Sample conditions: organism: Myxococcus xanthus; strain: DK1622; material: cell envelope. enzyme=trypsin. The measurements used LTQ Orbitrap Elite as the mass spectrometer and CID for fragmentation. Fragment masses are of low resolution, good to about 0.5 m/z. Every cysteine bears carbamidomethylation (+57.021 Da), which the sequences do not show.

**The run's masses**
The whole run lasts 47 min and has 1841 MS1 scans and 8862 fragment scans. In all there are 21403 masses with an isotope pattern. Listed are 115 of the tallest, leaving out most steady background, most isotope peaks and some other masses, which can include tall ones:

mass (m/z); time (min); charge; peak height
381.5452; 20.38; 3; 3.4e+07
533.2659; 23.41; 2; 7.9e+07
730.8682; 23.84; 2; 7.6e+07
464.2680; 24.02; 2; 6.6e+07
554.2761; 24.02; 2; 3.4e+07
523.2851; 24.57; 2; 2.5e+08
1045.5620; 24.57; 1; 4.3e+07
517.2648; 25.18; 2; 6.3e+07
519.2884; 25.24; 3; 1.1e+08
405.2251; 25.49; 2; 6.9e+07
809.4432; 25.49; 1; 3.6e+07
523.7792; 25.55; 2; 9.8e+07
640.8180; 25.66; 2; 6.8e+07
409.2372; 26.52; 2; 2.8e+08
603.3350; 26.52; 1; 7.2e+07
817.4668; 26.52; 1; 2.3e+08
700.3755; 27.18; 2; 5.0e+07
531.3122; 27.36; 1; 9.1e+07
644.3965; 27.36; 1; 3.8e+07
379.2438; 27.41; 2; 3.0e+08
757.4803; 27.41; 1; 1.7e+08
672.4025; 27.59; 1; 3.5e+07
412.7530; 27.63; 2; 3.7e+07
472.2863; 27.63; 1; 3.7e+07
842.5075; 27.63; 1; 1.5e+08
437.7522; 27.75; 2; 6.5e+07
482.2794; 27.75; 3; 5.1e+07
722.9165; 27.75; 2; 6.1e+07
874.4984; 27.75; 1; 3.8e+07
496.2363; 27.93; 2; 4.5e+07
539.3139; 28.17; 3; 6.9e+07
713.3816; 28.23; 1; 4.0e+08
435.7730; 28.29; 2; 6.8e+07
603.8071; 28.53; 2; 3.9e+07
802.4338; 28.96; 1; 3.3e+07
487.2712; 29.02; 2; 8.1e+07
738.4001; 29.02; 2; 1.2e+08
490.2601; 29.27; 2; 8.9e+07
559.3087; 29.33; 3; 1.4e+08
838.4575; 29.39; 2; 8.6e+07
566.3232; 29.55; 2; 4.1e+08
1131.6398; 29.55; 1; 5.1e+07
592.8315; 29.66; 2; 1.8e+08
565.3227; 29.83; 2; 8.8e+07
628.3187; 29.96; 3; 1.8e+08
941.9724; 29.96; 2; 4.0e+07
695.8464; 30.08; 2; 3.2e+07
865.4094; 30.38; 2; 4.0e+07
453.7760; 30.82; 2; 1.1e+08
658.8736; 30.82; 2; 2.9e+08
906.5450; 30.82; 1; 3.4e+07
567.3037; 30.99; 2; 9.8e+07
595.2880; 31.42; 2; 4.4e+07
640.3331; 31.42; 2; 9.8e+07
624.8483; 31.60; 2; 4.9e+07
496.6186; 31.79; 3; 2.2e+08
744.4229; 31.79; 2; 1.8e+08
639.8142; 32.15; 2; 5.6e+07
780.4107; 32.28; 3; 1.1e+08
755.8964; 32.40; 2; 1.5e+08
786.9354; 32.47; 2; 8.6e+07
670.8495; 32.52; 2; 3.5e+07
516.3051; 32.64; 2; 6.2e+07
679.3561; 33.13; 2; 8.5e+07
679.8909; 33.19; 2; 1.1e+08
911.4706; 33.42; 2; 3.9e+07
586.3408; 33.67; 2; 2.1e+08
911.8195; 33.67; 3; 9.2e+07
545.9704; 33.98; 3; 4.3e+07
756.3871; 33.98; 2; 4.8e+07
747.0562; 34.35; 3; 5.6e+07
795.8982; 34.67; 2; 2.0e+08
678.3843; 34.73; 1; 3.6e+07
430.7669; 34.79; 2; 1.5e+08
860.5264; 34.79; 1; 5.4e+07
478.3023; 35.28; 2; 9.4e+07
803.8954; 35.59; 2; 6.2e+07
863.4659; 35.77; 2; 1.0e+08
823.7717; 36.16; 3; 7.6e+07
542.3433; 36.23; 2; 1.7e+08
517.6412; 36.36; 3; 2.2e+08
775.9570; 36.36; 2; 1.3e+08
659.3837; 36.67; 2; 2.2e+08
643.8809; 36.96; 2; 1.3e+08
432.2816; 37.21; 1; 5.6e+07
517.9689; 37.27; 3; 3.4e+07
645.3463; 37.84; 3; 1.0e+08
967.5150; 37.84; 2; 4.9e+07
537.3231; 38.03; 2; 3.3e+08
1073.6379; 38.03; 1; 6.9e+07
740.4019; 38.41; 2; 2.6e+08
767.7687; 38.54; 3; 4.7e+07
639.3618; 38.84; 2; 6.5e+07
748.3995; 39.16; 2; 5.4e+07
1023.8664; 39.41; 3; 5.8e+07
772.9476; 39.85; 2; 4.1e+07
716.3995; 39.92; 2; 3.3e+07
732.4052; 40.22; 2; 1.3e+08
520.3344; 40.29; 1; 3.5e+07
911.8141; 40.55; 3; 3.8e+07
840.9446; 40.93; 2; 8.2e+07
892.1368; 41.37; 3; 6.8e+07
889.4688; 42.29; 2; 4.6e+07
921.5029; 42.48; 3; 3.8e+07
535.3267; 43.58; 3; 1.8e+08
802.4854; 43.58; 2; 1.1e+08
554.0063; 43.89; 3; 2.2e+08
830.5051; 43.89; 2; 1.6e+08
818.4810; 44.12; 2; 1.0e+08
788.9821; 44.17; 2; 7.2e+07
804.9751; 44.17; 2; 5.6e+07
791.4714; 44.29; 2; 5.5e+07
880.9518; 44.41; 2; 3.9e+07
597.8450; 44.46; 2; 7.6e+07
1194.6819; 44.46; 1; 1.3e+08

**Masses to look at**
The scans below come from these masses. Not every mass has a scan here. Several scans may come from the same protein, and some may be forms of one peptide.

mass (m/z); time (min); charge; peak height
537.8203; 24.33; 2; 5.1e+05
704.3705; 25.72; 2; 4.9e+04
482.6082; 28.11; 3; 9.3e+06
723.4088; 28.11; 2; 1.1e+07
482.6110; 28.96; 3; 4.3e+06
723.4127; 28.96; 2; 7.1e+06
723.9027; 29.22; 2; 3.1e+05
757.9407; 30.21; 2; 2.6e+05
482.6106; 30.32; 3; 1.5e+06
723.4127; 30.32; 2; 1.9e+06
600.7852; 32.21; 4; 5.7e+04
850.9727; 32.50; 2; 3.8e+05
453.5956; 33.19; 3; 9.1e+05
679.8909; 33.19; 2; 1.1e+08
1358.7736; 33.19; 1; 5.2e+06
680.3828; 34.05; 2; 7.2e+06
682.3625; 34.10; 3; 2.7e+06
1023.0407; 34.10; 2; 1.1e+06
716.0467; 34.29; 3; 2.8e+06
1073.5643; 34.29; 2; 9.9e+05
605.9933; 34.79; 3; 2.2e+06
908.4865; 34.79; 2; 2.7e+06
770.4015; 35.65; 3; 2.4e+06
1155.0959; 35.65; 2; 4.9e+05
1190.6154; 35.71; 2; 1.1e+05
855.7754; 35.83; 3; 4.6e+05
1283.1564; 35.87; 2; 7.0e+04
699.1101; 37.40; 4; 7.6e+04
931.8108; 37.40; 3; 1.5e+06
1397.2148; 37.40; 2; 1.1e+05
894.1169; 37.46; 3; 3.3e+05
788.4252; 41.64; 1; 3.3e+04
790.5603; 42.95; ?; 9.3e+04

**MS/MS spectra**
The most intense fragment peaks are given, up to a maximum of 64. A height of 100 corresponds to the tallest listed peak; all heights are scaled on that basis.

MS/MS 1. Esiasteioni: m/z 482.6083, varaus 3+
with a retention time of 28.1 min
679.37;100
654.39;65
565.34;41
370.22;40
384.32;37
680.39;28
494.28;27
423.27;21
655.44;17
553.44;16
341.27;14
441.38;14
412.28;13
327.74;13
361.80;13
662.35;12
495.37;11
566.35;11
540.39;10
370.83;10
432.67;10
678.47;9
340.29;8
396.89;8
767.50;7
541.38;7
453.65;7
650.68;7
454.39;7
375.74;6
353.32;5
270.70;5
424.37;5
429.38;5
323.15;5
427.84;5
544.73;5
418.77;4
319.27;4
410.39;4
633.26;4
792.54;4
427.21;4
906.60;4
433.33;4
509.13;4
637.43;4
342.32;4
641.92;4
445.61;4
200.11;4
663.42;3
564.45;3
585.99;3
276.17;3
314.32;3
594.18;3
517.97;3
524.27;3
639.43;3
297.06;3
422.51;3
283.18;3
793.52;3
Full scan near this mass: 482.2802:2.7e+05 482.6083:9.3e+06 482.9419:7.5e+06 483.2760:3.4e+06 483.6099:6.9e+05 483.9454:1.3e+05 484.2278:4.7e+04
Fragment matches: 276.17 is y2, 423.27 is y3, 494.28 is y4, 565.34 is y5, 679.37 is y6, 340.29 is y6++, 792.54 is y7, 396.89 is y7++, 906.60 is y8, 517.97 is y9++, 553.44 is y10++, 341.27 is b3, 412.28 is b4, 540.39 is b5, 270.70 is b5++, 654.39 is b6, 327.74 is b6++, 767.50 is b7, 384.32 is b7++, 441.38 is b8++, 585.99 is b11++, 662.35 is y6-NH3, 637.43 is b6-NH3, 424.37 is y3 isotope, 495.37 is y4 isotope, 566.35 is y5 isotope, 655.44 is b6 isotope, 663.42 is y6-NH3 isotope, 680.39 is y6 isotope
Rank 1: KLVAQNLNAAFQ(+0.98)K
Reliability: 0.99
Also possible: none

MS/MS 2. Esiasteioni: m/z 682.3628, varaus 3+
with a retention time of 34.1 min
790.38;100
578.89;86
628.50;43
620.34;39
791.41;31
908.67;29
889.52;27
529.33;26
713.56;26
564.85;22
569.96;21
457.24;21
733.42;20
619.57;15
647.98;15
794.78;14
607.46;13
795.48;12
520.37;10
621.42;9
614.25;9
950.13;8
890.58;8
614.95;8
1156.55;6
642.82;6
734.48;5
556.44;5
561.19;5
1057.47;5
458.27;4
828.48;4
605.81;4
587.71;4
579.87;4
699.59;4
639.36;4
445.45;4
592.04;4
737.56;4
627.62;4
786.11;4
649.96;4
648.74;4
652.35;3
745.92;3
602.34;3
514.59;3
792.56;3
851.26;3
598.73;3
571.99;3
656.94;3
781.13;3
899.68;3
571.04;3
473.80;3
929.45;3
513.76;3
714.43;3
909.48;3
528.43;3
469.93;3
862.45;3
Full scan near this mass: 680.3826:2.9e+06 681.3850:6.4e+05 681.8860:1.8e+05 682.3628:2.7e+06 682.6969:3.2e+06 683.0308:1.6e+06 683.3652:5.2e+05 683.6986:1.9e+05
Fragment matches: 457.24 is y4, 620.34 is y5, 733.42 is y6, 790.38 is y7, 889.52 is y8, 908.67 is y16++, 929.45 is b8, 1057.47 is b9, 529.33 is b9++, 1156.55 is b10, 578.89 is b10++, 628.50 is b11++, 656.94 is b12++, 713.56 is b13++, 794.78 is b14++, 950.13 is b17++, 602.34 is y5-H2O, 520.37 is b9-H2O++, 569.96 is b10-H2O++, 619.57 is b11-H2O++, 647.98 is b12-H2O++, 458.27 is y4 isotope, 621.42 is y5 isotope, 734.48 is y6 isotope, 791.41 is y7 isotope, 890.58 is y8 isotope
Rank 1: TQDADRIEQVVGLYPNVK
Reliability: 0.99
Also possible: none

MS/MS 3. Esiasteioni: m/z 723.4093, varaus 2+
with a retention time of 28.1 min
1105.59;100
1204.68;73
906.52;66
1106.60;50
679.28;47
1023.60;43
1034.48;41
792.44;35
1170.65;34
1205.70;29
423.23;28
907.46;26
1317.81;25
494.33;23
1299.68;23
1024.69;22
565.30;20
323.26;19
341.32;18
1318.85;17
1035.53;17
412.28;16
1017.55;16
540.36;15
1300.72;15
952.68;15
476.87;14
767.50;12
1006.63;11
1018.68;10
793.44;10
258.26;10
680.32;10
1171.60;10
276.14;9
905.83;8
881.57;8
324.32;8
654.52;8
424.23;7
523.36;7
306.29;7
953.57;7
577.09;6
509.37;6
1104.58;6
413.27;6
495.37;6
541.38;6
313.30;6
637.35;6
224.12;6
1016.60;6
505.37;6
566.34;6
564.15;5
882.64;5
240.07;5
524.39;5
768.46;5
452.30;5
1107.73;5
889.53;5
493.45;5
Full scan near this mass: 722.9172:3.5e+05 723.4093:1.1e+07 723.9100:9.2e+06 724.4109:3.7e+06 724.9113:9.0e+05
The same neutral mass as scan 1, in a different charge state and at about the same time. Recurring here: that scan's b7, y2, y3, y4, y5, y6, y7 and y8.
Fragment matches: 276.14 is y2, 423.23 is y3, 494.33 is y4, 565.30 is y5, 679.28 is y6, 792.44 is y7, 906.52 is y8, 1034.48 is y9, 1105.59 is y10, 1204.68 is y11, 1317.81 is y12, 341.32 is b3, 412.28 is b4, 540.36 is b5, 654.52 is b6, 767.50 is b7, 881.57 is b8, 952.68 is b9, 476.87 is b9++, 1023.60 is b10, 1170.65 is b11, 1299.68 is b12, 889.53 is y8-NH3, 1016.60 is y9-H2O, 1017.55 is y9-NH3, 224.12 is b2-H2O, 323.26 is b3-H2O, 523.36 is b5-NH3, 637.35 is b6-NH3, 1006.63 is b10-NH3, 313.30 is a3, 413.27 is b4 isotope, 424.23 is y3 isotope, 495.37 is y4 isotope, 541.38 is b5 isotope, 566.34 is y5 isotope, 680.32 is y6 isotope, 768.46 is b7 isotope, 793.44 is y7 isotope, 882.64 is b8 isotope, 907.46 is y8 isotope, 953.57 is b9 isotope, 1018.68 is y9-NH3 isotope, 1024.69 is b10 isotope, 1035.53 is y9 isotope, 1106.60 is y10 isotope, 1171.60 is b11 isotope, 1205.70 is y11 isotope, 1318.85 is y12 isotope
Rank 1: KLVAQNLNAAFQ(+0.98)K
Reliability: 0.99
Also possible: none

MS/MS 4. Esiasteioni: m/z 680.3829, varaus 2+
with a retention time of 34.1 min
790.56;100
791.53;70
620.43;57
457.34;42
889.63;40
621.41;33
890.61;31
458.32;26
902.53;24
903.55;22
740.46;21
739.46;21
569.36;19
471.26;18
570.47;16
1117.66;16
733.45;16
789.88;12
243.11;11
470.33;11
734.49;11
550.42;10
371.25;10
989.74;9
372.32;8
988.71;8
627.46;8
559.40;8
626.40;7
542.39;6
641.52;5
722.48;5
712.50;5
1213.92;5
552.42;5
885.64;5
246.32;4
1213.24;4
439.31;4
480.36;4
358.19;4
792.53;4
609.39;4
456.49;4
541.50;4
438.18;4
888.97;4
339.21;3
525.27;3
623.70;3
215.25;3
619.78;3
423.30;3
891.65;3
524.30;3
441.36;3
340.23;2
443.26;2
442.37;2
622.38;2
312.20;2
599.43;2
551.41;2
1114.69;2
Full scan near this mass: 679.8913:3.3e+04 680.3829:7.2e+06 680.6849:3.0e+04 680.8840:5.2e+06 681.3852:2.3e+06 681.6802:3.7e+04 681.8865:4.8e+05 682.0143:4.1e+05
Against scan 2, this peptide measures about 685.32 Da lighter. The peaks in common include scan 2's y4, y5, y6, y7 and y8. Moved by the same mass: that scan's b10 to 471.26 (b4 here).
Fragment matches: 246.32 is y2, 457.34 is y4, 620.43 is y5, 733.45 is y6, 790.56 is y7, 889.63 is y8, 988.71 is y9, 1117.66 is y10, 559.40 is y10++, 243.11 is b2, 471.26 is b4, 627.46 is b6, 740.46 is b7, 903.55 is b8, 1114.69 is b10, 439.31 is y4-H2O, 552.42 is b5-H2O, 609.39 is b6-H2O, 722.48 is b7-H2O, 885.64 is b8-H2O, 215.25 is a2, 443.26 is a4, 542.39 is a5, 599.43 is a6, 712.50 is a7
Rank 1: IEQ(+0.98)VVGLYPNVK
Reliability: 0.80
Also possible: IEQVVGLYPN(+0.98)VK 0.15

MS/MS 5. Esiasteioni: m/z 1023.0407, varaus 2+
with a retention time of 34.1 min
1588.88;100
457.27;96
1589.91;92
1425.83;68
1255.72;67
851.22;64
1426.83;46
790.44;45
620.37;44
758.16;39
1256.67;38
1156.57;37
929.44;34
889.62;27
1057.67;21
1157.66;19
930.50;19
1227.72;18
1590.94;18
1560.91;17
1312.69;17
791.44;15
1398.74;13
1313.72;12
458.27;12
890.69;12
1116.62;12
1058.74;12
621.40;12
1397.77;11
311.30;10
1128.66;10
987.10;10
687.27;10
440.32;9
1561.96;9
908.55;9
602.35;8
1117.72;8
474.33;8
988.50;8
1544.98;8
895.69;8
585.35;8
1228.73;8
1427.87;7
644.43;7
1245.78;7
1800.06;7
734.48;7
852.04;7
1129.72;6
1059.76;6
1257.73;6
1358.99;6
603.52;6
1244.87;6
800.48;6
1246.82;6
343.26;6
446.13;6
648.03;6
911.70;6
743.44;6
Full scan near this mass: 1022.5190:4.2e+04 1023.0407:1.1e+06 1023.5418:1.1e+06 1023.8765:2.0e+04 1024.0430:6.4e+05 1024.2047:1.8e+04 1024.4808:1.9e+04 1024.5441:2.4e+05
Same neutral mass as scan 2, at another charge and at about the same time. The peaks in common include that scan's b8, b9, b10, y4, y5, y7, y8 and y16++.
Fragment matches: 457.27 is y4, 620.37 is y5, 790.44 is y7, 889.62 is y8, 988.50 is y9, 1116.62 is y10, 1245.78 is y11, 1358.99 is y12, 758.16 is y13++, 851.22 is y15++, 908.55 is y16++, 687.27 is b6, 800.48 is b7, 929.44 is b8, 1057.67 is b9, 1156.57 is b10, 1255.72 is b11, 1312.69 is b12, 1425.83 is b13, 1588.88 is b14, 1800.06 is b16, 343.26 is y3-NH3, 440.32 is y4-NH3, 602.35 is y5-H2O, 1227.72 is y11-H2O, 1128.66 is a10, 1397.77 is a13, 1560.91 is a14, 458.27 is y4 isotope, 621.40 is y5 isotope, 791.44 is y7 isotope, 890.69 is y8 isotope, 930.50 is b8 isotope, 1058.74 is b9 isotope, 1117.72 is y10 isotope, 1157.66 is b10 isotope, 1246.82 is y11 isotope, 1256.67 is b11 isotope, 1313.72 is b12 isotope, 1426.83 is b13 isotope, 1589.91 is b14 isotope
Rank 1: TQDADRIEQVVGLYPNVK
Reliability: 0.99
Also possible: none

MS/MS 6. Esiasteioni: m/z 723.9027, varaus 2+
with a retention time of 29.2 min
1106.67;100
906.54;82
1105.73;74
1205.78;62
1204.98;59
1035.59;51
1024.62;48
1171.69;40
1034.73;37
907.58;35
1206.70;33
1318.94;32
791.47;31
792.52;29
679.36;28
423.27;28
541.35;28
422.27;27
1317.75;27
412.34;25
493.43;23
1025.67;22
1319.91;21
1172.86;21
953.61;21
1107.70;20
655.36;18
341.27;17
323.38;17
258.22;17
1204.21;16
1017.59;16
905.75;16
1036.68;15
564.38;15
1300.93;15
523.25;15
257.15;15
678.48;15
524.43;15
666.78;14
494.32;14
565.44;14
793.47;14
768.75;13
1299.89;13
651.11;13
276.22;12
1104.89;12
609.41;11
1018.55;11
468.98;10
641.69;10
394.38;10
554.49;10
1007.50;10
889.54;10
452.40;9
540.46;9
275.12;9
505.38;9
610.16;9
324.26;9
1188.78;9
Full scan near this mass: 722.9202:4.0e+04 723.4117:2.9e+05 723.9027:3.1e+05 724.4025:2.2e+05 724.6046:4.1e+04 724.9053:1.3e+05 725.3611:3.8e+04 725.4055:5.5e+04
Relative to scan 3, the neutral mass is about 0.99 Da heavier. The peaks in common include that scan's b3, b4, y2, y3, y4, y6, y7 and y8.
Fragment matches: 276.22 is y2, 423.27 is y3, 494.32 is y4, 679.36 is y6, 792.52 is y7, 906.54 is y8, 1035.59 is y9, 1106.67 is y10, 1205.78 is y11, 1318.94 is y12, 341.27 is b3, 412.34 is b4, 541.35 is b5, 655.36 is b6, 953.61 is b9, 1024.62 is b10, 1171.69 is b11, 258.22 is y2-H2O, 889.54 is y8-NH3, 323.38 is b3-H2O, 394.38 is b4-H2O, 793.47 is y7 isotope, 907.58 is y8 isotope, 1025.67 is b10 isotope, 1036.68 is y9 isotope, 1107.70 is y10 isotope, 1172.86 is b11 isotope, 1206.70 is y11 isotope, 1319.91 is y12 isotope
Rank 1: KLVAQ(+0.98)NLNAAFQ(+0.98)K
Reliability: 0.75
Also possible: KLVAQN(+0.98)LNAAFQ(+0.98)K 0.15; KLVAQ(+0.98)NLN(+0.98)AAFQK 0.05

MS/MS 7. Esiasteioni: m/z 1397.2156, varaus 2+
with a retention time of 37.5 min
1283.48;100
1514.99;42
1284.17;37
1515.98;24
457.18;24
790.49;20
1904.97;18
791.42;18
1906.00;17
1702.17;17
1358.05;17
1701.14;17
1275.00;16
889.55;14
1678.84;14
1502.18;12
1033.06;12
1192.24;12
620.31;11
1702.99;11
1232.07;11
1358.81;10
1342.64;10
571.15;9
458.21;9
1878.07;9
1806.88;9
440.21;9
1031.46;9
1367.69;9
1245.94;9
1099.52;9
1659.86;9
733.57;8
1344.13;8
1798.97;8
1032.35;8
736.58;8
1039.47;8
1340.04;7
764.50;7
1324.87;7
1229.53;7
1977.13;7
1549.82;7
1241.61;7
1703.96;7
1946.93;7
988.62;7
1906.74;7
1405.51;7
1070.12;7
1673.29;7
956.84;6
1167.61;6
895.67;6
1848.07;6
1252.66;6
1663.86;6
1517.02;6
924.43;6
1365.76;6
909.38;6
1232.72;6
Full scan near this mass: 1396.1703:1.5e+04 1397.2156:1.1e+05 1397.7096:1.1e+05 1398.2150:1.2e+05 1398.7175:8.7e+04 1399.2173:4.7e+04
Relative to scan 5, this peptide measures about 748.35 Da heavier. Shared peaks include that scan's y4, y7, y8 and y9. Shifted by that mass: that scan's b10 to 1904.97 (b17 here).
Fragment matches: 457.18 is y4, 733.57 is y6, 790.49 is y7, 889.55 is y8, 988.62 is y9, 1514.99 is y13, 1701.14 is y15, 1283.48 is y23++, 1904.97 is b17, 440.21 is y4-NH3, 1099.52 is y10-NH3, 1798.97 is y16-NH3, 1659.86 is b15-H2O, 620.31 is y5 or a6, 1245.94 is y11 or y22-H2O++, 458.21 is y4 isotope, 1515.98 is y13 isotope, 1702.17 is y15 isotope, 1906.00 is b17 isotope
Rank 1: LDGQAYTTQDADRIEQVVGLYPNVK
Reliability: 0.99
Also possible: none

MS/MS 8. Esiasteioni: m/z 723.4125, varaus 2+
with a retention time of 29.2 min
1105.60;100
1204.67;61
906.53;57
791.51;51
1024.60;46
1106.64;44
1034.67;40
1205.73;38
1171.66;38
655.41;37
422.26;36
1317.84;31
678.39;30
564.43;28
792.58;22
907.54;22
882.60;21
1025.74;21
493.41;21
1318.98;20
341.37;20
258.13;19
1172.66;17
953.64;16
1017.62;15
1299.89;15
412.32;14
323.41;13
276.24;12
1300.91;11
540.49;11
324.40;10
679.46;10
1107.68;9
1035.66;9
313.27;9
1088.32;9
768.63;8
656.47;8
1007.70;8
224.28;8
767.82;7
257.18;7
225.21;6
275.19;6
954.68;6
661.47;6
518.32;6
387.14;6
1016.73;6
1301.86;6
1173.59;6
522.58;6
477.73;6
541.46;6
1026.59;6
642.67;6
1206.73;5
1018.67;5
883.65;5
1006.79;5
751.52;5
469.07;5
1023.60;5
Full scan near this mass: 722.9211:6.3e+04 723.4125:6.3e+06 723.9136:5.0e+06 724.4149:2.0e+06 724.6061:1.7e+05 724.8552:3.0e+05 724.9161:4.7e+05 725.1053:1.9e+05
Same precursor as scan 3. A modification may sit on another residue here, which would move the fragments between the two sites. The peaks in common include that scan's b4, b5, b12, y8, y9, y10, y11 and y12.
Fragment matches: 275.19 is y2, 422.26 is y3, 493.41 is y4, 564.43 is y5, 678.39 is y6, 791.51 is y7, 906.53 is y8, 1034.67 is y9, 1105.60 is y10, 1204.67 is y11, 1317.84 is y12, 341.37 is b3, 412.32 is b4, 540.49 is b5, 655.41 is b6, 768.63 is b7, 882.60 is b8, 953.64 is b9, 1024.60 is b10, 1171.66 is b11, 1299.89 is b12, 257.18 is y2-H2O, 258.13 is y2-NH3, 661.47 is y6-NH3, 1017.62 is y9-NH3, 224.28 is b2-H2O, 323.41 is b3-H2O, 751.52 is b7-NH3, 1007.70 is b10-NH3, 313.27 is a3, 656.47 is b6 isotope, 679.46 is y6 isotope, 792.58 is y7 isotope, 883.65 is b8 isotope, 907.54 is y8 isotope, 954.68 is b9 isotope, 1018.67 is y9-NH3 isotope, 1025.74 is b10 isotope, 1035.66 is y9 isotope, 1106.64 is y10 isotope, 1172.66 is b11 isotope, 1205.73 is y11 isotope, 1300.91 is b12 isotope, 1318.98 is y12 isotope
Rank 1: KLVAQN(+0.98)LNAAFQK
Reliability: 0.98
Also possible: none

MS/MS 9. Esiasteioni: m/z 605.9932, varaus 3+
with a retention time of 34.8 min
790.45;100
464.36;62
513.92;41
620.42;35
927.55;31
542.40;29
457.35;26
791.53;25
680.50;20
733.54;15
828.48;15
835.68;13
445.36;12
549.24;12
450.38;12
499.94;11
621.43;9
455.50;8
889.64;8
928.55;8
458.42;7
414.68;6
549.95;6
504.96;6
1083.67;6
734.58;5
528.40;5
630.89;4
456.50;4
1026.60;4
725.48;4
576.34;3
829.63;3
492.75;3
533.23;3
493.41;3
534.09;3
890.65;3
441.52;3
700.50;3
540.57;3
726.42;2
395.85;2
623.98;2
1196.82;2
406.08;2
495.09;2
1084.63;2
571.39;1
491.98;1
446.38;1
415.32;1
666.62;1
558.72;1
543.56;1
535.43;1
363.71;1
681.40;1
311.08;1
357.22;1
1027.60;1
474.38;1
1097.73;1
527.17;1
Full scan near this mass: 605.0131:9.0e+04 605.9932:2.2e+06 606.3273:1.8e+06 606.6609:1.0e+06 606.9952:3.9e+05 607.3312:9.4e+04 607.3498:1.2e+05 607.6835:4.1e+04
Compared with scan 2, this peptide measures about 229.11 Da lighter. Shared peaks include that scan's y4, y5, y6, y7 and y8. Moved by the same mass, divided by the ion's charge: that scan's b8 to 700.50 (b6 here), b9 to 828.48 (b7 here), b10 to 927.55 (b8 here), b10++ to 464.36 (b8++ here), b11++ to 513.92 (b9++ here).
Fragment matches: 457.35 is y4, 620.42 is y5, 733.54 is y6, 790.45 is y7, 395.85 is y7++, 889.64 is y8, 445.36 is y8++, 571.39 is b5, 700.50 is b6, 828.48 is b7, 927.55 is b8, 464.36 is b8++, 1026.60 is b9, 513.92 is b9++, 1083.67 is b10, 542.40 is b10++, 1196.82 is b11, 835.68 is b15++, 455.50 is b8-H2O++, 504.96 is b9-H2O++, 621.43 is y5 isotope, 734.58 is y6 isotope, 791.53 is y7 isotope, 829.63 is b7 isotope, 890.65 is y8 isotope, 928.55 is b8 isotope, 1027.60 is b9 isotope, 1084.63 is b10 isotope
Rank 1: DADRIEQVVGLYPNVK
Reliability: 0.99
Also possible: none

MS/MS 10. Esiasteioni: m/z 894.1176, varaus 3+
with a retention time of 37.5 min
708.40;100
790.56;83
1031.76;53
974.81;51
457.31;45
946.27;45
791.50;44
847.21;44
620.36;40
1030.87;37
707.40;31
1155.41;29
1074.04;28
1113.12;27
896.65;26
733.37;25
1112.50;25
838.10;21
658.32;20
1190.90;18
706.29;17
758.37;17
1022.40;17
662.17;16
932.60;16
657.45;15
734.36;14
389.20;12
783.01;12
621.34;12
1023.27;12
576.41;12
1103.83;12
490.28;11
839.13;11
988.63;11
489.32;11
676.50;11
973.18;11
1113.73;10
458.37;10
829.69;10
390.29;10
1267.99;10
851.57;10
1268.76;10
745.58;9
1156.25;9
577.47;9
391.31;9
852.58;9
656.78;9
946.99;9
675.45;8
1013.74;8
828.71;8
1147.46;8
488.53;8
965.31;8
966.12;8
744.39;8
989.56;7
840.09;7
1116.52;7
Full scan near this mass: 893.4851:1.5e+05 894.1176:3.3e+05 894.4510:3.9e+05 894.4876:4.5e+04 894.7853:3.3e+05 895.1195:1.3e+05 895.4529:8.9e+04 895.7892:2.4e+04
Relative to scan 7, the neutral mass is about 113.09 Da lighter. The peaks in common include scan 7's y4, y6, y7 and y9.
Fragment matches: 457.31 is y4, 620.36 is y5, 733.37 is y6, 790.56 is y7, 988.63 is y9, 1116.52 is y10, 758.37 is y13++, 1074.04 is y19++, 1155.41 is y20++, 1190.90 is y21++, 662.17 is b12++, 783.01 is b14++, 847.21 is b15++, 896.65 is b16++, 946.27 is b17++, 974.81 is b18++, 1030.87 is b19++, 1112.50 is b20++, 1267.99 is b23++, 838.10 is b15-H2O++, 458.37 is y4 isotope, 621.34 is y5 isotope, 734.36 is y6 isotope, 791.50 is y7 isotope, 989.56 is y9 isotope
Rank 1: DGQAYTTQDADRIEQVVGLYPNVK
Reliability: 0.99
Also possible: none

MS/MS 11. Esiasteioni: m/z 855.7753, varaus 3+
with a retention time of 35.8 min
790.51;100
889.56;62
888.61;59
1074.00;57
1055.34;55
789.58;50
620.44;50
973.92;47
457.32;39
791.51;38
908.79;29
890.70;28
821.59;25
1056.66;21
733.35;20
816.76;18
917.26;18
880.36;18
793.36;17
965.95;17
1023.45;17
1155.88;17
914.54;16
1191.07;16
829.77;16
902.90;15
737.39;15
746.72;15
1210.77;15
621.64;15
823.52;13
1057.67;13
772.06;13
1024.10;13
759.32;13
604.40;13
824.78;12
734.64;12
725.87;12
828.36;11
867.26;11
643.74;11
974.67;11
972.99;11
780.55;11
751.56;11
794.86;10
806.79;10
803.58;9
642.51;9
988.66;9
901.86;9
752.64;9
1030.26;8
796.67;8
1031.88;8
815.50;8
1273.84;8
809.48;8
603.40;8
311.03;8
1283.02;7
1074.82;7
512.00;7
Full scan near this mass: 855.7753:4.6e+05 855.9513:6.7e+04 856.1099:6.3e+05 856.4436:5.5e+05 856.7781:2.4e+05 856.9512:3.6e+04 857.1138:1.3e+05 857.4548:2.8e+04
Relative to scan 10, this peptide measures about 115.03 Da lighter. The peaks in common include that scan's y4, y5, y7, y9 and y19++. Moved by the same mass, divided by the ion's charge: that scan's b15++ to 789.58 (b14++ here), b17++ to 888.61 (b16++ here), b18++ to 917.26 (b17++ here), b20++ to 1055.34 (b19++ here).
Fragment matches: 457.32 is y4, 620.44 is y5, 311.03 is y5++, 790.51 is y7, 889.56 is y8, 988.66 is y9, 815.50 is y14++, 908.79 is y16++, 1074.00 is y19++, 789.58 is b14++, 888.61 is b16++, 917.26 is b17++, 973.92 is b18++, 1055.34 is b19++, 603.40 is y5-NH3, 780.55 is b14-H2O++, 604.40 is b11++ or b6-H2O, 733.35 is b7-NH3 or y6, 1023.45 is a10 or y18++, 791.51 is y7 isotope, 890.70 is y8 isotope
Rank 1: GQAYTTQDADRIEQVVGLYPNVK
Reliability: 0.99
Also possible: none

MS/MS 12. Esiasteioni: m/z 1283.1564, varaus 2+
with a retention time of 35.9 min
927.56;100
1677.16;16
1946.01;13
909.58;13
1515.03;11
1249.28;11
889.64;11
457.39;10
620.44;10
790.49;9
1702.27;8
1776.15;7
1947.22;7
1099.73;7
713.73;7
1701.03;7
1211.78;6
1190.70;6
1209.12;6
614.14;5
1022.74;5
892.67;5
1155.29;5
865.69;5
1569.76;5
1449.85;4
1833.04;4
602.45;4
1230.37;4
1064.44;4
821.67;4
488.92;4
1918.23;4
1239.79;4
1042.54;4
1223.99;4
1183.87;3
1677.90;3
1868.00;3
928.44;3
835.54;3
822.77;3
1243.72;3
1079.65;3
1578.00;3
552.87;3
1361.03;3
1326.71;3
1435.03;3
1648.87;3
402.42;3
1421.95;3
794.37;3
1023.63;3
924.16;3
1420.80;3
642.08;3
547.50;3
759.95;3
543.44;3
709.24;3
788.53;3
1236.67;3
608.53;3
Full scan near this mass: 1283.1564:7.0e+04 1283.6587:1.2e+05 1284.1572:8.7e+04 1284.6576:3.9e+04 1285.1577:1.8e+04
The same neutral mass as scan 11, in a different charge state and at about the same time. Recurring here: that scan's y4, y5, y7 and y8.
Fragment matches: 457.39 is y4, 620.44 is y5, 790.49 is y7, 889.64 is y8, 1515.03 is y13, 1701.03 is y15, 1155.29 is y20++, 1449.85 is b13, 1578.00 is b14, 1677.16 is b15, 1776.15 is b16, 1833.04 is b17, 1946.01 is b18, 602.45 is y5-H2O, 1099.73 is y10-NH3, 402.42 is b4-H2O, 1648.87 is a15
Rank 1: GQAYTTQDADRIEQVVGLYPNVK
Reliability: 0.99
Also possible: none

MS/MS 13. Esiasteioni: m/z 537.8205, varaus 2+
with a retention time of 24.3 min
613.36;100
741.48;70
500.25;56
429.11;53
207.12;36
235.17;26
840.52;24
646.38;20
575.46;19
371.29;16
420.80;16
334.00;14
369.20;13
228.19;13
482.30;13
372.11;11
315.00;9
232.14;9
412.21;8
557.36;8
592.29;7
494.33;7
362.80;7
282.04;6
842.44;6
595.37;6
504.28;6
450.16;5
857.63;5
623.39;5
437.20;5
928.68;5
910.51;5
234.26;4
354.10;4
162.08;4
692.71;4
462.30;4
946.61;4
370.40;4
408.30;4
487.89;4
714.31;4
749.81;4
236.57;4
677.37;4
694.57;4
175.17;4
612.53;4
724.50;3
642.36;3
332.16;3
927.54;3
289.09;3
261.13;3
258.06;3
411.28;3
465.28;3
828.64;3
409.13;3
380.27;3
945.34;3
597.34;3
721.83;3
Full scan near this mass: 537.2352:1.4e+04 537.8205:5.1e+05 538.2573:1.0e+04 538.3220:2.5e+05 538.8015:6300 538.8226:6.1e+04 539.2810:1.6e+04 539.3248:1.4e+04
Fragment matches: 332.16 is y3, 429.11 is y4, 500.25 is y5, 613.36 is y6, 741.48 is y7, 371.29 is y7++, 840.52 is y8, 420.80 is y8++, 494.33 is y9++, 235.17 is b2, 334.00 is b3, 462.30 is b4, 575.46 is b5, 646.38 is b6, 411.28 is y4-H2O, 412.21 is y4-NH3, 482.30 is y5-H2O, 595.37 is y6-H2O, 724.50 is y7-NH3, 557.36 is b5-H2O, 910.51 is b9-H2O, 207.12 is a2
Rank 1: SFVKIAPNAK
Reliability: 0.99
Also possible: none

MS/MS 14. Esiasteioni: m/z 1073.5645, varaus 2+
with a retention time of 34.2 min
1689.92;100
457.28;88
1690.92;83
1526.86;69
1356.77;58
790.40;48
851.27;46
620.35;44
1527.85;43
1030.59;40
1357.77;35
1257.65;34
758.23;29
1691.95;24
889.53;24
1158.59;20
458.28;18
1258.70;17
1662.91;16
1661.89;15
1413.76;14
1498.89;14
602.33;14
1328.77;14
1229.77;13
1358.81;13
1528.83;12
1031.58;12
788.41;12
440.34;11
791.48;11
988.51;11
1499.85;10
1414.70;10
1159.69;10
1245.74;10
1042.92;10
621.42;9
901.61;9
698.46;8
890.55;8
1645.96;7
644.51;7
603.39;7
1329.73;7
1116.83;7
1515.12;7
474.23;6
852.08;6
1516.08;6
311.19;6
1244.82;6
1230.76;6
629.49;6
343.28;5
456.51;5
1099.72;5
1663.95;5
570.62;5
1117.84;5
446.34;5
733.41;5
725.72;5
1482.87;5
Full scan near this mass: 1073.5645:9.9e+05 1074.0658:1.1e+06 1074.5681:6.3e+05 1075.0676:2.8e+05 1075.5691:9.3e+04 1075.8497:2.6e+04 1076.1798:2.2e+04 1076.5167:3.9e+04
Against scan 5, this peptide measures about 101.05 Da heavier. Shared peaks include scan 5's y7, y8, y9, y10, y11, y12, y13++ and y15++. Moved by the same mass: scan 5's b6 to 788.41 (b7 here), b7 to 901.61 (b8 here), b8 to 1030.59 (b9 here), b9 to 1158.59 (b10 here), b10 to 1257.65 (b11 here).
Fragment matches: 457.28 is y4, 620.35 is y5, 733.41 is y6, 790.40 is y7, 889.53 is y8, 988.51 is y9, 1116.83 is y10, 1245.74 is y11, 1358.81 is y12, 758.23 is y13++, 851.27 is y15++, 446.34 is b4, 788.41 is b7, 901.61 is b8, 1030.59 is b9, 1158.59 is b10, 1257.65 is b11, 629.49 is b11++, 1356.77 is b12, 1413.76 is b13, 1526.86 is b14, 1689.92 is b15, 343.28 is y3-NH3, 440.34 is y4-NH3, 602.33 is y5-H2O, 1099.72 is y10-NH3, 1328.77 is a12, 1661.89 is a15, 458.28 is y4 isotope, 621.42 is y5 isotope, 791.48 is y7 isotope, 890.55 is y8 isotope, 1031.58 is b9 isotope, 1117.84 is y10 isotope, 1159.69 is b10 isotope, 1258.70 is b11 isotope, 1357.77 is b12 isotope, 1414.70 is b13 isotope, 1527.85 is b14 isotope, 1690.92 is b15 isotope
Rank 1: TTQDADRIEQVVGLYPNVK
Reliability: 0.99
Also possible: none

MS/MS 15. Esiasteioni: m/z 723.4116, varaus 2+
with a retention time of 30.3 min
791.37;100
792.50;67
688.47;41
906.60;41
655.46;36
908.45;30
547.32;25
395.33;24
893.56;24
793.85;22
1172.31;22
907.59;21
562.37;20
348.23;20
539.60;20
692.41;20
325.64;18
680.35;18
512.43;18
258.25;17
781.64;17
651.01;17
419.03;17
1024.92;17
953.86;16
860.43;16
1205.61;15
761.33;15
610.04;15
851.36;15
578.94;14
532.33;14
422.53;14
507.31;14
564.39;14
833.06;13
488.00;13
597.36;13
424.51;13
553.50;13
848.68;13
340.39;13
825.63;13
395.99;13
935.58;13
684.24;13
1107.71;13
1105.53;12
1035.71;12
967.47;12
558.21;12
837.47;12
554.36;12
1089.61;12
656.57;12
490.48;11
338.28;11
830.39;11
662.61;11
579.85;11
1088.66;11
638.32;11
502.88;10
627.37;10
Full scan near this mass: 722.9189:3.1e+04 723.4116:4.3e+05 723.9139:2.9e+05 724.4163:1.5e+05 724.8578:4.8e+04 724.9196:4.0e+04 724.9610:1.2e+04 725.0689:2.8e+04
The same precursor as scan 8. Recurring here: scan 8's b6, y3, y5, y7, y8 and y10.
Fragment matches: 422.53 is y3, 564.39 is y5, 791.37 is y7, 906.60 is y8, 1105.53 is y10, 553.50 is y10++, 655.46 is b6, 258.25 is y2-NH3, 1088.66 is y10-NH3, 395.33 is b4-NH3, 935.58 is b9-H2O, 512.43 is a5, 656.57 is b6 isotope, 907.59 is y8 isotope
Rank 1: KLVAQN(+0.98)LNAAFQK
Reliability: 0.95
Also possible: none

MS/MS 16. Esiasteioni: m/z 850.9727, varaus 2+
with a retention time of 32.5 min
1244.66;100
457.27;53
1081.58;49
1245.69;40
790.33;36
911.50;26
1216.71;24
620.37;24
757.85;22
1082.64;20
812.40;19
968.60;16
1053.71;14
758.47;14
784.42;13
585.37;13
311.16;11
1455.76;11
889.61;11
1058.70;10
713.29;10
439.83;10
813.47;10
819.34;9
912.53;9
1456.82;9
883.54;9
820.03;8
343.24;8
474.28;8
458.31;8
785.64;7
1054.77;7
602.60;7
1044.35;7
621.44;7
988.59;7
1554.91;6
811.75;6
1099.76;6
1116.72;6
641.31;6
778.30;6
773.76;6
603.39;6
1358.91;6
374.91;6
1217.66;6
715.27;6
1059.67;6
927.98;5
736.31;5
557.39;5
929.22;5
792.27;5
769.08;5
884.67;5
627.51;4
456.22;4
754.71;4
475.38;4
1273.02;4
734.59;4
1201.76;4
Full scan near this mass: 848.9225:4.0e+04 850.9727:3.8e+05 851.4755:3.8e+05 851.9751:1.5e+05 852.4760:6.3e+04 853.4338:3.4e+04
Relative to scan 9, the neutral mass is about 115.03 Da lighter. Shared peaks include that scan's y4, y5, y7 and y8. Shifted by that mass: scan 9's b5 to 456.22 (b4 here), b6 to 585.37 (b5 here), b7 to 713.29 (b6 here), b8 to 812.40 (b7 here), b9 to 911.50 (b8 here).
Fragment matches: 457.27 is y4, 620.37 is y5, 790.33 is y7, 889.61 is y8, 988.59 is y9, 1116.72 is y10, 1245.69 is y11, 1358.91 is y12, 757.85 is y13++, 456.22 is b4, 585.37 is b5, 713.29 is b6, 812.40 is b7, 911.50 is b8, 968.60 is b9, 1081.58 is b10, 1244.66 is b11, 1455.76 is b13, 1554.91 is b14, 1099.76 is y10-NH3, 557.39 is a5, 784.42 is a7, 883.54 is a8, 1216.71 is a11, 343.24 is b3 or y3-NH3, 458.31 is y4 isotope, 621.44 is y5 isotope, 813.47 is b7 isotope, 912.53 is b8 isotope, 1082.64 is b10 isotope, 1456.82 is b13 isotope
Rank 1: ADRIEQVVGLYPNVK
Reliability: 0.99
Also possible: none

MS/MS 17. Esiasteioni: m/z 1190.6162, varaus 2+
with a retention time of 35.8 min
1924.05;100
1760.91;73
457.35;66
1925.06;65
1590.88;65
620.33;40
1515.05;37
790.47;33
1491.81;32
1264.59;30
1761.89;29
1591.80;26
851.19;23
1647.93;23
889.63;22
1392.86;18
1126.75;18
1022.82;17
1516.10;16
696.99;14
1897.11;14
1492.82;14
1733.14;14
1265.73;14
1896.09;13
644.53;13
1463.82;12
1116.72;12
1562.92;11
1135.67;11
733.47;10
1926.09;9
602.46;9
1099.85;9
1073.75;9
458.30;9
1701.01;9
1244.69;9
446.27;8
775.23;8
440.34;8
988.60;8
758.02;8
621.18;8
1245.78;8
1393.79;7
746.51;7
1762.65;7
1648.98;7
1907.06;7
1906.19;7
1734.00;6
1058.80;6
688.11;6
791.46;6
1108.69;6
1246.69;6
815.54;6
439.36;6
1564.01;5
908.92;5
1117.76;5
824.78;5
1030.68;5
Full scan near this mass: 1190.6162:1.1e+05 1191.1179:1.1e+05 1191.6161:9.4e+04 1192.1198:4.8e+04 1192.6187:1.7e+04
Against scan 12, this peptide measures about 185.08 Da lighter. Recurring here: scan 12's y4, y5, y7, y8, y13 and y15. Shifted by that mass: that scan's b13 to 1264.59 (b11 here), b14 to 1392.86 (b12 here), b15 to 1491.81 (b13 here), b16 to 1590.88 (b14 here), b17 to 1647.93 (b15 here).
Fragment matches: 457.35 is y4, 620.33 is y5, 790.47 is y7, 889.63 is y8, 988.60 is y9, 1116.72 is y10, 1515.05 is y13, 758.02 is y13++, 1701.01 is y15, 851.19 is y15++, 908.92 is y16++, 1073.75 is y19++, 1135.67 is b10, 1264.59 is b11, 1392.86 is b12, 696.99 is b12++, 1491.81 is b13, 746.51 is b13++, 1590.88 is b14, 1647.93 is b15, 824.78 is b15++, 1760.91 is b16, 1924.05 is b17, 439.36 is y4-H2O, 440.34 is y4-NH3, 602.46 is y5-H2O, 1099.85 is y10-NH3, 1906.19 is b17-H2O, 1463.82 is a13, 1562.92 is a14, 1896.09 is a17, 733.47 is y6 or b7-H2O, 458.30 is y4 isotope, 621.18 is y5 isotope, 791.46 is y7 isotope, 1265.73 is b11 isotope, 1393.79 is b12 isotope, 1492.82 is b13 isotope, 1516.10 is y13 isotope, 1591.80 is b14 isotope, 1648.98 is b15 isotope, 1761.89 is b16 isotope, 1925.06 is b17 isotope
Rank 1: AYTTQDADRIEQVVGLYPNVK
Reliability: 0.99
Also possible: none

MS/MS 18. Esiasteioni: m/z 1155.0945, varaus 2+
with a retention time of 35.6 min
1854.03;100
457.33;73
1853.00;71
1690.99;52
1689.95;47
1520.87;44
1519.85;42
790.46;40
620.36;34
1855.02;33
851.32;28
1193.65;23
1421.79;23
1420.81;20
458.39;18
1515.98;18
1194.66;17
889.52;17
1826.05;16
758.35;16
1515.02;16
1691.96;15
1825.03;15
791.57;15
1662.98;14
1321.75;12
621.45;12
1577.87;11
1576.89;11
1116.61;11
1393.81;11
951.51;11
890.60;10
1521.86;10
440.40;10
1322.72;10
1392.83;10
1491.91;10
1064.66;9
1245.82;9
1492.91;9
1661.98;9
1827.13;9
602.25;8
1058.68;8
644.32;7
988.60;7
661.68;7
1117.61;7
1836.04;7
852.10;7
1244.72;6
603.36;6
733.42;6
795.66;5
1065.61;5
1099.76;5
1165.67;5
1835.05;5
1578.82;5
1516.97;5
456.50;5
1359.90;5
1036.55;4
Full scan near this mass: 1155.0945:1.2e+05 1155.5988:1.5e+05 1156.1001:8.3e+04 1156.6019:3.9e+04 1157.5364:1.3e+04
Relative to scan 17, this peptide measures about 71.04 Da lighter. The peaks in common include scan 17's y5, y7, y8, y9, y10, y13, y13++ and y15++. Shifted by that mass: that scan's b10 to 1064.66 (b9 here), b11 to 1193.65 (b10 here), b12 to 1321.75 (b11 here), b13 to 1420.81 (b12 here), b14 to 1519.85 (b13 here).
Fragment matches: 457.33 is y4, 620.36 is y5, 733.42 is y6, 790.46 is y7, 889.52 is y8, 988.60 is y9, 1116.61 is y10, 1245.82 is y11, 1515.02 is y13, 758.35 is y13++, 851.32 is y15++, 951.51 is b8, 1064.66 is b9, 1193.65 is b10, 1321.75 is b11, 1420.81 is b12, 1519.85 is b13, 1576.89 is b14, 1689.95 is b15, 1853.00 is b16, 440.40 is y4-NH3, 1099.76 is y10-NH3, 1835.05 is b16-H2O, 1836.04 is b16-NH3, 1036.55 is a9, 1165.67 is a10, 1661.98 is a15, 1825.03 is a16, 458.39 is y4 isotope, 621.45 is y5 isotope, 791.57 is y7 isotope, 890.60 is y8 isotope, 1065.61 is b9 isotope, 1117.61 is y10 isotope, 1194.66 is b10 isotope, 1322.72 is b11 isotope, 1515.98 is y13 isotope, 1520.87 is b13 isotope, 1577.87 is b14 isotope, 1690.99 is b15 isotope, 1854.03 is b16 isotope
Rank 1: YTTQDADRIEQVVGLYPNVK
Reliability: 0.99
Also possible: none

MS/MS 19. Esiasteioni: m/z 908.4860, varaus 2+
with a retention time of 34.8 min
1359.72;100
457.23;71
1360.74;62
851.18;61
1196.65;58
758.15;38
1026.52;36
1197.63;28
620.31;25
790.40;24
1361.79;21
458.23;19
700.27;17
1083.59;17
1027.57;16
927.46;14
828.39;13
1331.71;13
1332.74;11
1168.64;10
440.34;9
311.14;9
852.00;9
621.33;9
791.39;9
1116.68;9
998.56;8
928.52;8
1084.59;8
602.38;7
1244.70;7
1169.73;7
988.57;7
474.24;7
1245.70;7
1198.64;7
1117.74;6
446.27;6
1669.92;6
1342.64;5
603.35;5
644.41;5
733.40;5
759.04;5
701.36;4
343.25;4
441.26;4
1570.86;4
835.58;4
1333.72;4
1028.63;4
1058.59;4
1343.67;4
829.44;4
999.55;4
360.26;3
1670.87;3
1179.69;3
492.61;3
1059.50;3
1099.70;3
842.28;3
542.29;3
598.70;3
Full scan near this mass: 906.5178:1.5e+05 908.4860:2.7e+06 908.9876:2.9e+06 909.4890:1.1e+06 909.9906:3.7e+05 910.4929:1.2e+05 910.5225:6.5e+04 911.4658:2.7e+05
Same neutral mass as scan 9, in a different charge state and at about the same time. Recurring here: that scan's b9, b10, b10++, b11, y4, y5, y6 and y7.
Fragment matches: 360.26 is y3, 457.23 is y4, 620.31 is y5, 733.40 is y6, 790.40 is y7, 988.57 is y9, 1116.68 is y10, 758.15 is y13++, 851.18 is y15++, 458.23 is b4, 700.27 is b6, 828.39 is b7, 927.46 is b8, 1026.52 is b9, 1083.59 is b10, 542.29 is b10++, 1196.65 is b11, 1359.72 is b12, 1570.86 is b14, 1669.92 is b15, 343.25 is y3-NH3, 602.38 is y5-H2O, 1099.70 is y10-NH3, 1179.69 is b11-NH3, 1342.64 is b12-NH3, 998.56 is a9, 1168.64 is a11, 1331.71 is a12, 440.34 is y4-NH3 or b4-H2O, 621.33 is y5 isotope, 701.36 is b6 isotope, 791.39 is y7 isotope, 829.44 is b7 isotope, 928.52 is b8 isotope, 1027.57 is b9 isotope, 1084.59 is b10 isotope, 1117.74 is y10 isotope, 1197.63 is b11 isotope, 1343.67 is b12-NH3 isotope, 1360.74 is b12 isotope, 1670.87 is b15 isotope
Rank 1: DADRIEQVVGLYPNVK
Reliability: 0.99
Also possible: none

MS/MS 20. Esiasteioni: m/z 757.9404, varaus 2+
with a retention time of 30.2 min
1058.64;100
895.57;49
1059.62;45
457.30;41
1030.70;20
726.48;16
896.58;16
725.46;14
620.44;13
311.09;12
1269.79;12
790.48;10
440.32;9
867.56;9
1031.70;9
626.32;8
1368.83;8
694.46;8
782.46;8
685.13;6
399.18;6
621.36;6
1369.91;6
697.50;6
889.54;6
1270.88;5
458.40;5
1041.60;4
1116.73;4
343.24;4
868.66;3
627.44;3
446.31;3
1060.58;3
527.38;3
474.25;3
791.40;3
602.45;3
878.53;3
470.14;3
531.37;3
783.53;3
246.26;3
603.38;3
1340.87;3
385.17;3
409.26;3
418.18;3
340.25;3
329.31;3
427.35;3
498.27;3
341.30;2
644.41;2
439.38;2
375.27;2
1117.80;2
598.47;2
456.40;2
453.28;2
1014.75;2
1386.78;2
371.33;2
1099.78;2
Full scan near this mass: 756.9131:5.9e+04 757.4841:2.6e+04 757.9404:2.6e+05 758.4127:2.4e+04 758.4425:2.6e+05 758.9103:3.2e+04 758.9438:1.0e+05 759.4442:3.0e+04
Relative to scan 16, this peptide measures about 186.06 Da lighter. The peaks in common include scan 16's y4, y5, y7, y8 and y10. Moved by the same mass: that scan's b5 to 399.18 (b3 here), b6 to 527.38 (b4 here), b7 to 626.32 (b5 here), b8 to 725.46 (b6 here), b9 to 782.46 (b7 here).
Fragment matches: 246.26 is y2, 457.30 is y4, 620.44 is y5, 790.48 is y7, 889.54 is y8, 1116.73 is y10, 399.18 is b3, 527.38 is b4, 626.32 is b5, 725.46 is b6, 782.46 is b7, 895.57 is b8, 1058.64 is b9, 1269.79 is b11, 1368.83 is b12, 343.24 is y3-NH3, 440.32 is y4-NH3, 602.45 is y5-H2O, 1099.78 is y10-NH3, 878.53 is b8-NH3, 1041.60 is b9-NH3, 371.33 is a3, 598.47 is a5, 697.50 is a6, 867.56 is a8, 1030.70 is a9, 458.40 is y4 isotope, 621.36 is y5 isotope, 627.44 is b5 isotope, 783.53 is b7 isotope, 791.40 is y7 isotope, 896.58 is b8 isotope, 1059.62 is b9 isotope, 1117.80 is y10 isotope, 1270.88 is b11 isotope, 1369.91 is b12 isotope
Rank 1: RIEQVVGLYPNVK
Reliability: 0.99
Also possible: none

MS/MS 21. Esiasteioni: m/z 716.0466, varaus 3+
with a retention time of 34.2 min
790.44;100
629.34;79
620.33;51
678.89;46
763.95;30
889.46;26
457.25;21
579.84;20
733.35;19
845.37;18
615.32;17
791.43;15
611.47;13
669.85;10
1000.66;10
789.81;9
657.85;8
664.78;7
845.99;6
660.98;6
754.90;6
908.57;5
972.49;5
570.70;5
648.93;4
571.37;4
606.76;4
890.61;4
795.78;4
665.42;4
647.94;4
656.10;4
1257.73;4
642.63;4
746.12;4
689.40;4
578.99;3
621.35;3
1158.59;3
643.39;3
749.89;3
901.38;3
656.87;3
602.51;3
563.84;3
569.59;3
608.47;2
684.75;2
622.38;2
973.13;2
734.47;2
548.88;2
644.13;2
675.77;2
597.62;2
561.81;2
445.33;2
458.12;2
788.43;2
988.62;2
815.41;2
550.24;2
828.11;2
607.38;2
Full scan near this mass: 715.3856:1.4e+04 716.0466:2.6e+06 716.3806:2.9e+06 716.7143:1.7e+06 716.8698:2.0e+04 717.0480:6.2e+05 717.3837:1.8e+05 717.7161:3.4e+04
Same neutral mass as scan 14, in a different charge state and at about the same time. Recurring here: scan 14's b11, b11++, y4, y5, y6, y7, y8 and y9.
Fragment matches: 457.25 is y4, 620.33 is y5, 733.35 is y6, 790.44 is y7, 889.46 is y8, 988.62 is y9, 908.57 is y16++, 972.49 is y17++, 901.38 is b8, 1158.59 is b10, 579.84 is b10++, 1257.73 is b11, 629.34 is b11++, 678.89 is b12++, 763.95 is b14++, 845.37 is b15++, 1000.66 is b18++, 669.85 is b12-H2O++, 615.32 is b6-NH3 or y11-NH3++, 458.12 is y4 isotope, 621.35 is y5 isotope, 734.47 is y6 isotope, 791.43 is y7 isotope, 890.61 is y8 isotope
Rank 1: TTQDADRIEQVVGLYPNVK
Reliability: 0.99
Also possible: none

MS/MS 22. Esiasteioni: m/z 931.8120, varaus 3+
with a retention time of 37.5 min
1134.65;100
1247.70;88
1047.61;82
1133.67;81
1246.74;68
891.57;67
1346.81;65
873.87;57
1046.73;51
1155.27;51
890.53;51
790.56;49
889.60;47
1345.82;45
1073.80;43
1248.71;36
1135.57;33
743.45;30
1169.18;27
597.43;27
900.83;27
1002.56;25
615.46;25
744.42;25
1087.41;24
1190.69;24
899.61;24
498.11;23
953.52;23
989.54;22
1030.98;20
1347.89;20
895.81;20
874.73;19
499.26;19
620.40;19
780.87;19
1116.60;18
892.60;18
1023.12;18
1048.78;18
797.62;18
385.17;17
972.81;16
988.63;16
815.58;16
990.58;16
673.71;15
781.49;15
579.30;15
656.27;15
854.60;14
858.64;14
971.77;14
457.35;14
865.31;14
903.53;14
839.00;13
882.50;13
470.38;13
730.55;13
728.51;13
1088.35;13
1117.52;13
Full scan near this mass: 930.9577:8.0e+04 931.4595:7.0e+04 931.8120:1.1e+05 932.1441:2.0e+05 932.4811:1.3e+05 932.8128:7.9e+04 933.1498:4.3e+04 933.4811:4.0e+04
Same neutral mass as scan 7, in a different charge state and at about the same time. Recurring here: that scan's y4, y7, y8 and y9.
Fragment matches: 457.35 is y4, 620.40 is y5, 790.56 is y7, 889.60 is y8, 988.63 is y9, 1116.60 is y10, 815.58 is y14++, 972.81 is y17++, 1023.12 is y18++, 1073.80 is y19++, 1155.27 is y20++, 1190.69 is y21++, 903.53 is b16++, 1002.56 is b18++, 1030.98 is b19++, 1087.41 is b20++, 1169.18 is b21++, 1117.52 is y10 isotope
Rank 1: LDGQAYTTQDADRIEQVVGLYPNVK
Reliability: 0.99
Also possible: none

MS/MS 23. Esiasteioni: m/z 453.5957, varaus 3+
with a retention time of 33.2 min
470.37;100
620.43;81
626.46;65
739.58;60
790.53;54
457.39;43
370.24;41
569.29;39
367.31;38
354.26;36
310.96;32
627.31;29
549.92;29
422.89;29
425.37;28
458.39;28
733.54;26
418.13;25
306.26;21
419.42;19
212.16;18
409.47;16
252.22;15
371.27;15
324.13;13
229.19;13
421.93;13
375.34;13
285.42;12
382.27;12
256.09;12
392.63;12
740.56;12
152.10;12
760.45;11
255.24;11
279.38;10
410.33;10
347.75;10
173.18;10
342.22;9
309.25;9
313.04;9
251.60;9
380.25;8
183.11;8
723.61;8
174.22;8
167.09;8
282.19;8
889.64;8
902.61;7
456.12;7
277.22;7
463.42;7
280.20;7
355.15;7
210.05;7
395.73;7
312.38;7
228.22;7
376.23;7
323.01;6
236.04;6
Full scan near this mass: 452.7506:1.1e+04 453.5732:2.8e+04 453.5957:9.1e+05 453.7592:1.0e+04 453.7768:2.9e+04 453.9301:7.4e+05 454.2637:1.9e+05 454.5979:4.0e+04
Against scan 20, this peptide measures about 156.10 Da lighter. Shared peaks include that scan's y4, y5, y7 and y8. Shifted by that mass: scan 20's b5 to 470.37 (b4 here), b6 to 569.29 (b5 here), b7 to 626.46 (b6 here), b8 to 739.58 (b7 here), b9 to 902.61 (b8 here).
Fragment matches: 457.39 is y4, 620.43 is y5, 310.96 is y5++, 733.54 is y6, 367.31 is y6++, 790.53 is y7, 395.73 is y7++, 889.64 is y8, 470.37 is b4, 569.29 is b5, 626.46 is b6, 739.58 is b7, 370.24 is b7++, 902.61 is b8, 228.22 is y2-H2O, 354.26 is b3-NH3, 229.19 is y2-NH3 or y4++, 355.15 is b3-NH3 isotope, 627.31 is b6 isotope, 740.56 is b7 isotope
Rank 1: IEQVVGLYPNVK
Reliability: 0.99
Also possible: none

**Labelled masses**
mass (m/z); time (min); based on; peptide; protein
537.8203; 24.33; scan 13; SFVKIAPNAK; Protein transporter, outer bacterial membrane secretin (Secretin) family (Q1D7R4)
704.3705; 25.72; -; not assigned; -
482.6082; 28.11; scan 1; KLVAQNLNAAFQ(+0.98)K; Protein transporter, outer bacterial membrane secretin (Secretin) family (Q1D7R4)
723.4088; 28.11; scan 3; KLVAQNLNAAFQ(+0.98)K; Protein transporter, outer bacterial membrane secretin (Secretin) family (Q1D7R4)
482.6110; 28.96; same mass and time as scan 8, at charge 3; KLVAQN(+0.98)LNAAFQK; Protein transporter, outer bacterial membrane secretin (Secretin) family (Q1D7R4)
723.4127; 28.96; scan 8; KLVAQN(+0.98)LNAAFQK; Protein transporter, outer bacterial membrane secretin (Secretin) family (Q1D7R4)
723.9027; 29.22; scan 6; KLVAQ(+0.98)NLNAAFQ(+0.98)K (site uncertain); Protein transporter, outer bacterial membrane secretin (Secretin) family (Q1D7R4)
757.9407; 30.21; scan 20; RIEQVVGLYPNVK; Protein transporter, outer bacterial membrane secretin (Secretin) family (Q1D7R4)
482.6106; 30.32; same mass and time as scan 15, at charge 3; KLVAQN(+0.98)LNAAFQK; Protein transporter, outer bacterial membrane secretin (Secretin) family (Q1D7R4)
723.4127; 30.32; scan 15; KLVAQN(+0.98)LNAAFQK; Protein transporter, outer bacterial membrane secretin (Secretin) family (Q1D7R4)
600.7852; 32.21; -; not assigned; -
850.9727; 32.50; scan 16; ADRIEQVVGLYPNVK; Protein transporter, outer bacterial membrane secretin (Secretin) family (Q1D7R4)
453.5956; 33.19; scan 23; IEQVVGLYPNVK; Protein transporter, outer bacterial membrane secretin (Secretin) family (Q1D7R4)
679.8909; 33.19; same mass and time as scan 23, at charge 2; IEQVVGLYPNVK; Protein transporter, outer bacterial membrane secretin (Secretin) family (Q1D7R4)
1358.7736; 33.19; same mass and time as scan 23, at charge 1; IEQVVGLYPNVK; Protein transporter, outer bacterial membrane secretin (Secretin) family (Q1D7R4)
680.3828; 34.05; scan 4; IEQ(+0.98)VVGLYPNVK (site uncertain); Protein transporter, outer bacterial membrane secretin (Secretin) family (Q1D7R4)
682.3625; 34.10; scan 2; TQDADRIEQVVGLYPNVK; Protein transporter, outer bacterial membrane secretin (Secretin) family (Q1D7R4)
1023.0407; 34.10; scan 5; TQDADRIEQVVGLYPNVK; Protein transporter, outer bacterial membrane secretin (Secretin) family (Q1D7R4)
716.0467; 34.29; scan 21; TTQDADRIEQVVGLYPNVK; Protein transporter, outer bacterial membrane secretin (Secretin) family (Q1D7R4)
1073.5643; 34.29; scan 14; TTQDADRIEQVVGLYPNVK; Protein transporter, outer bacterial membrane secretin (Secretin) family (Q1D7R4)
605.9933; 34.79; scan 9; DADRIEQVVGLYPNVK; Protein transporter, outer bacterial membrane secretin (Secretin) family (Q1D7R4)
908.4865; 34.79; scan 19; DADRIEQVVGLYPNVK; Protein transporter, outer bacterial membrane secretin (Secretin) family (Q1D7R4)
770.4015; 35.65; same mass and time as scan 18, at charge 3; YTTQDADRIEQVVGLYPNVK; Protein transporter, outer bacterial membrane secretin (Secretin) family (Q1D7R4)
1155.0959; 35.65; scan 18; YTTQDADRIEQVVGLYPNVK; Protein transporter, outer bacterial membrane secretin (Secretin) family (Q1D7R4)
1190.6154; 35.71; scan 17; AYTTQDADRIEQVVGLYPNVK; Protein transporter, outer bacterial membrane secretin (Secretin) family (Q1D7R4)
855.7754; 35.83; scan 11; GQAYTTQDADRIEQVVGLYPNVK; Protein transporter, outer bacterial membrane secretin (Secretin) family (Q1D7R4)
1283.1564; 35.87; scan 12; GQAYTTQDADRIEQVVGLYPNVK; Protein transporter, outer bacterial membrane secretin (Secretin) family (Q1D7R4)
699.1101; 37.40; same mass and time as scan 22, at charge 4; LDGQAYTTQDADRIEQVVGLYPNVK; Protein transporter, outer bacterial membrane secretin (Secretin) family (Q1D7R4)
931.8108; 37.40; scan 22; LDGQAYTTQDADRIEQVVGLYPNVK; Protein transporter, outer bacterial membrane secretin (Secretin) family (Q1D7R4)
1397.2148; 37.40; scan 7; LDGQAYTTQDADRIEQVVGLYPNVK; Protein transporter, outer bacterial membrane secretin (Secretin) family (Q1D7R4)
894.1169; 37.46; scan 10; DGQAYTTQDADRIEQVVGLYPNVK; Protein transporter, outer bacterial membrane secretin (Secretin) family (Q1D7R4)
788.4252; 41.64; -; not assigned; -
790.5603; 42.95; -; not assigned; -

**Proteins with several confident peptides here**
- Scans 1, 2, 3, 4, 5, 6, 7, 8, 9, 10, 11, 12, 13, 14, 15, 16, 17, 18, 19, 20, 21, 22 and 23: 13 peptides of Protein transporter, outer bacterial membrane secretin (Secretin) family (MXAN_3106, Q1D7R4, Myxococcus xanthus). These scans cover residues 128-175 of its 482 residues.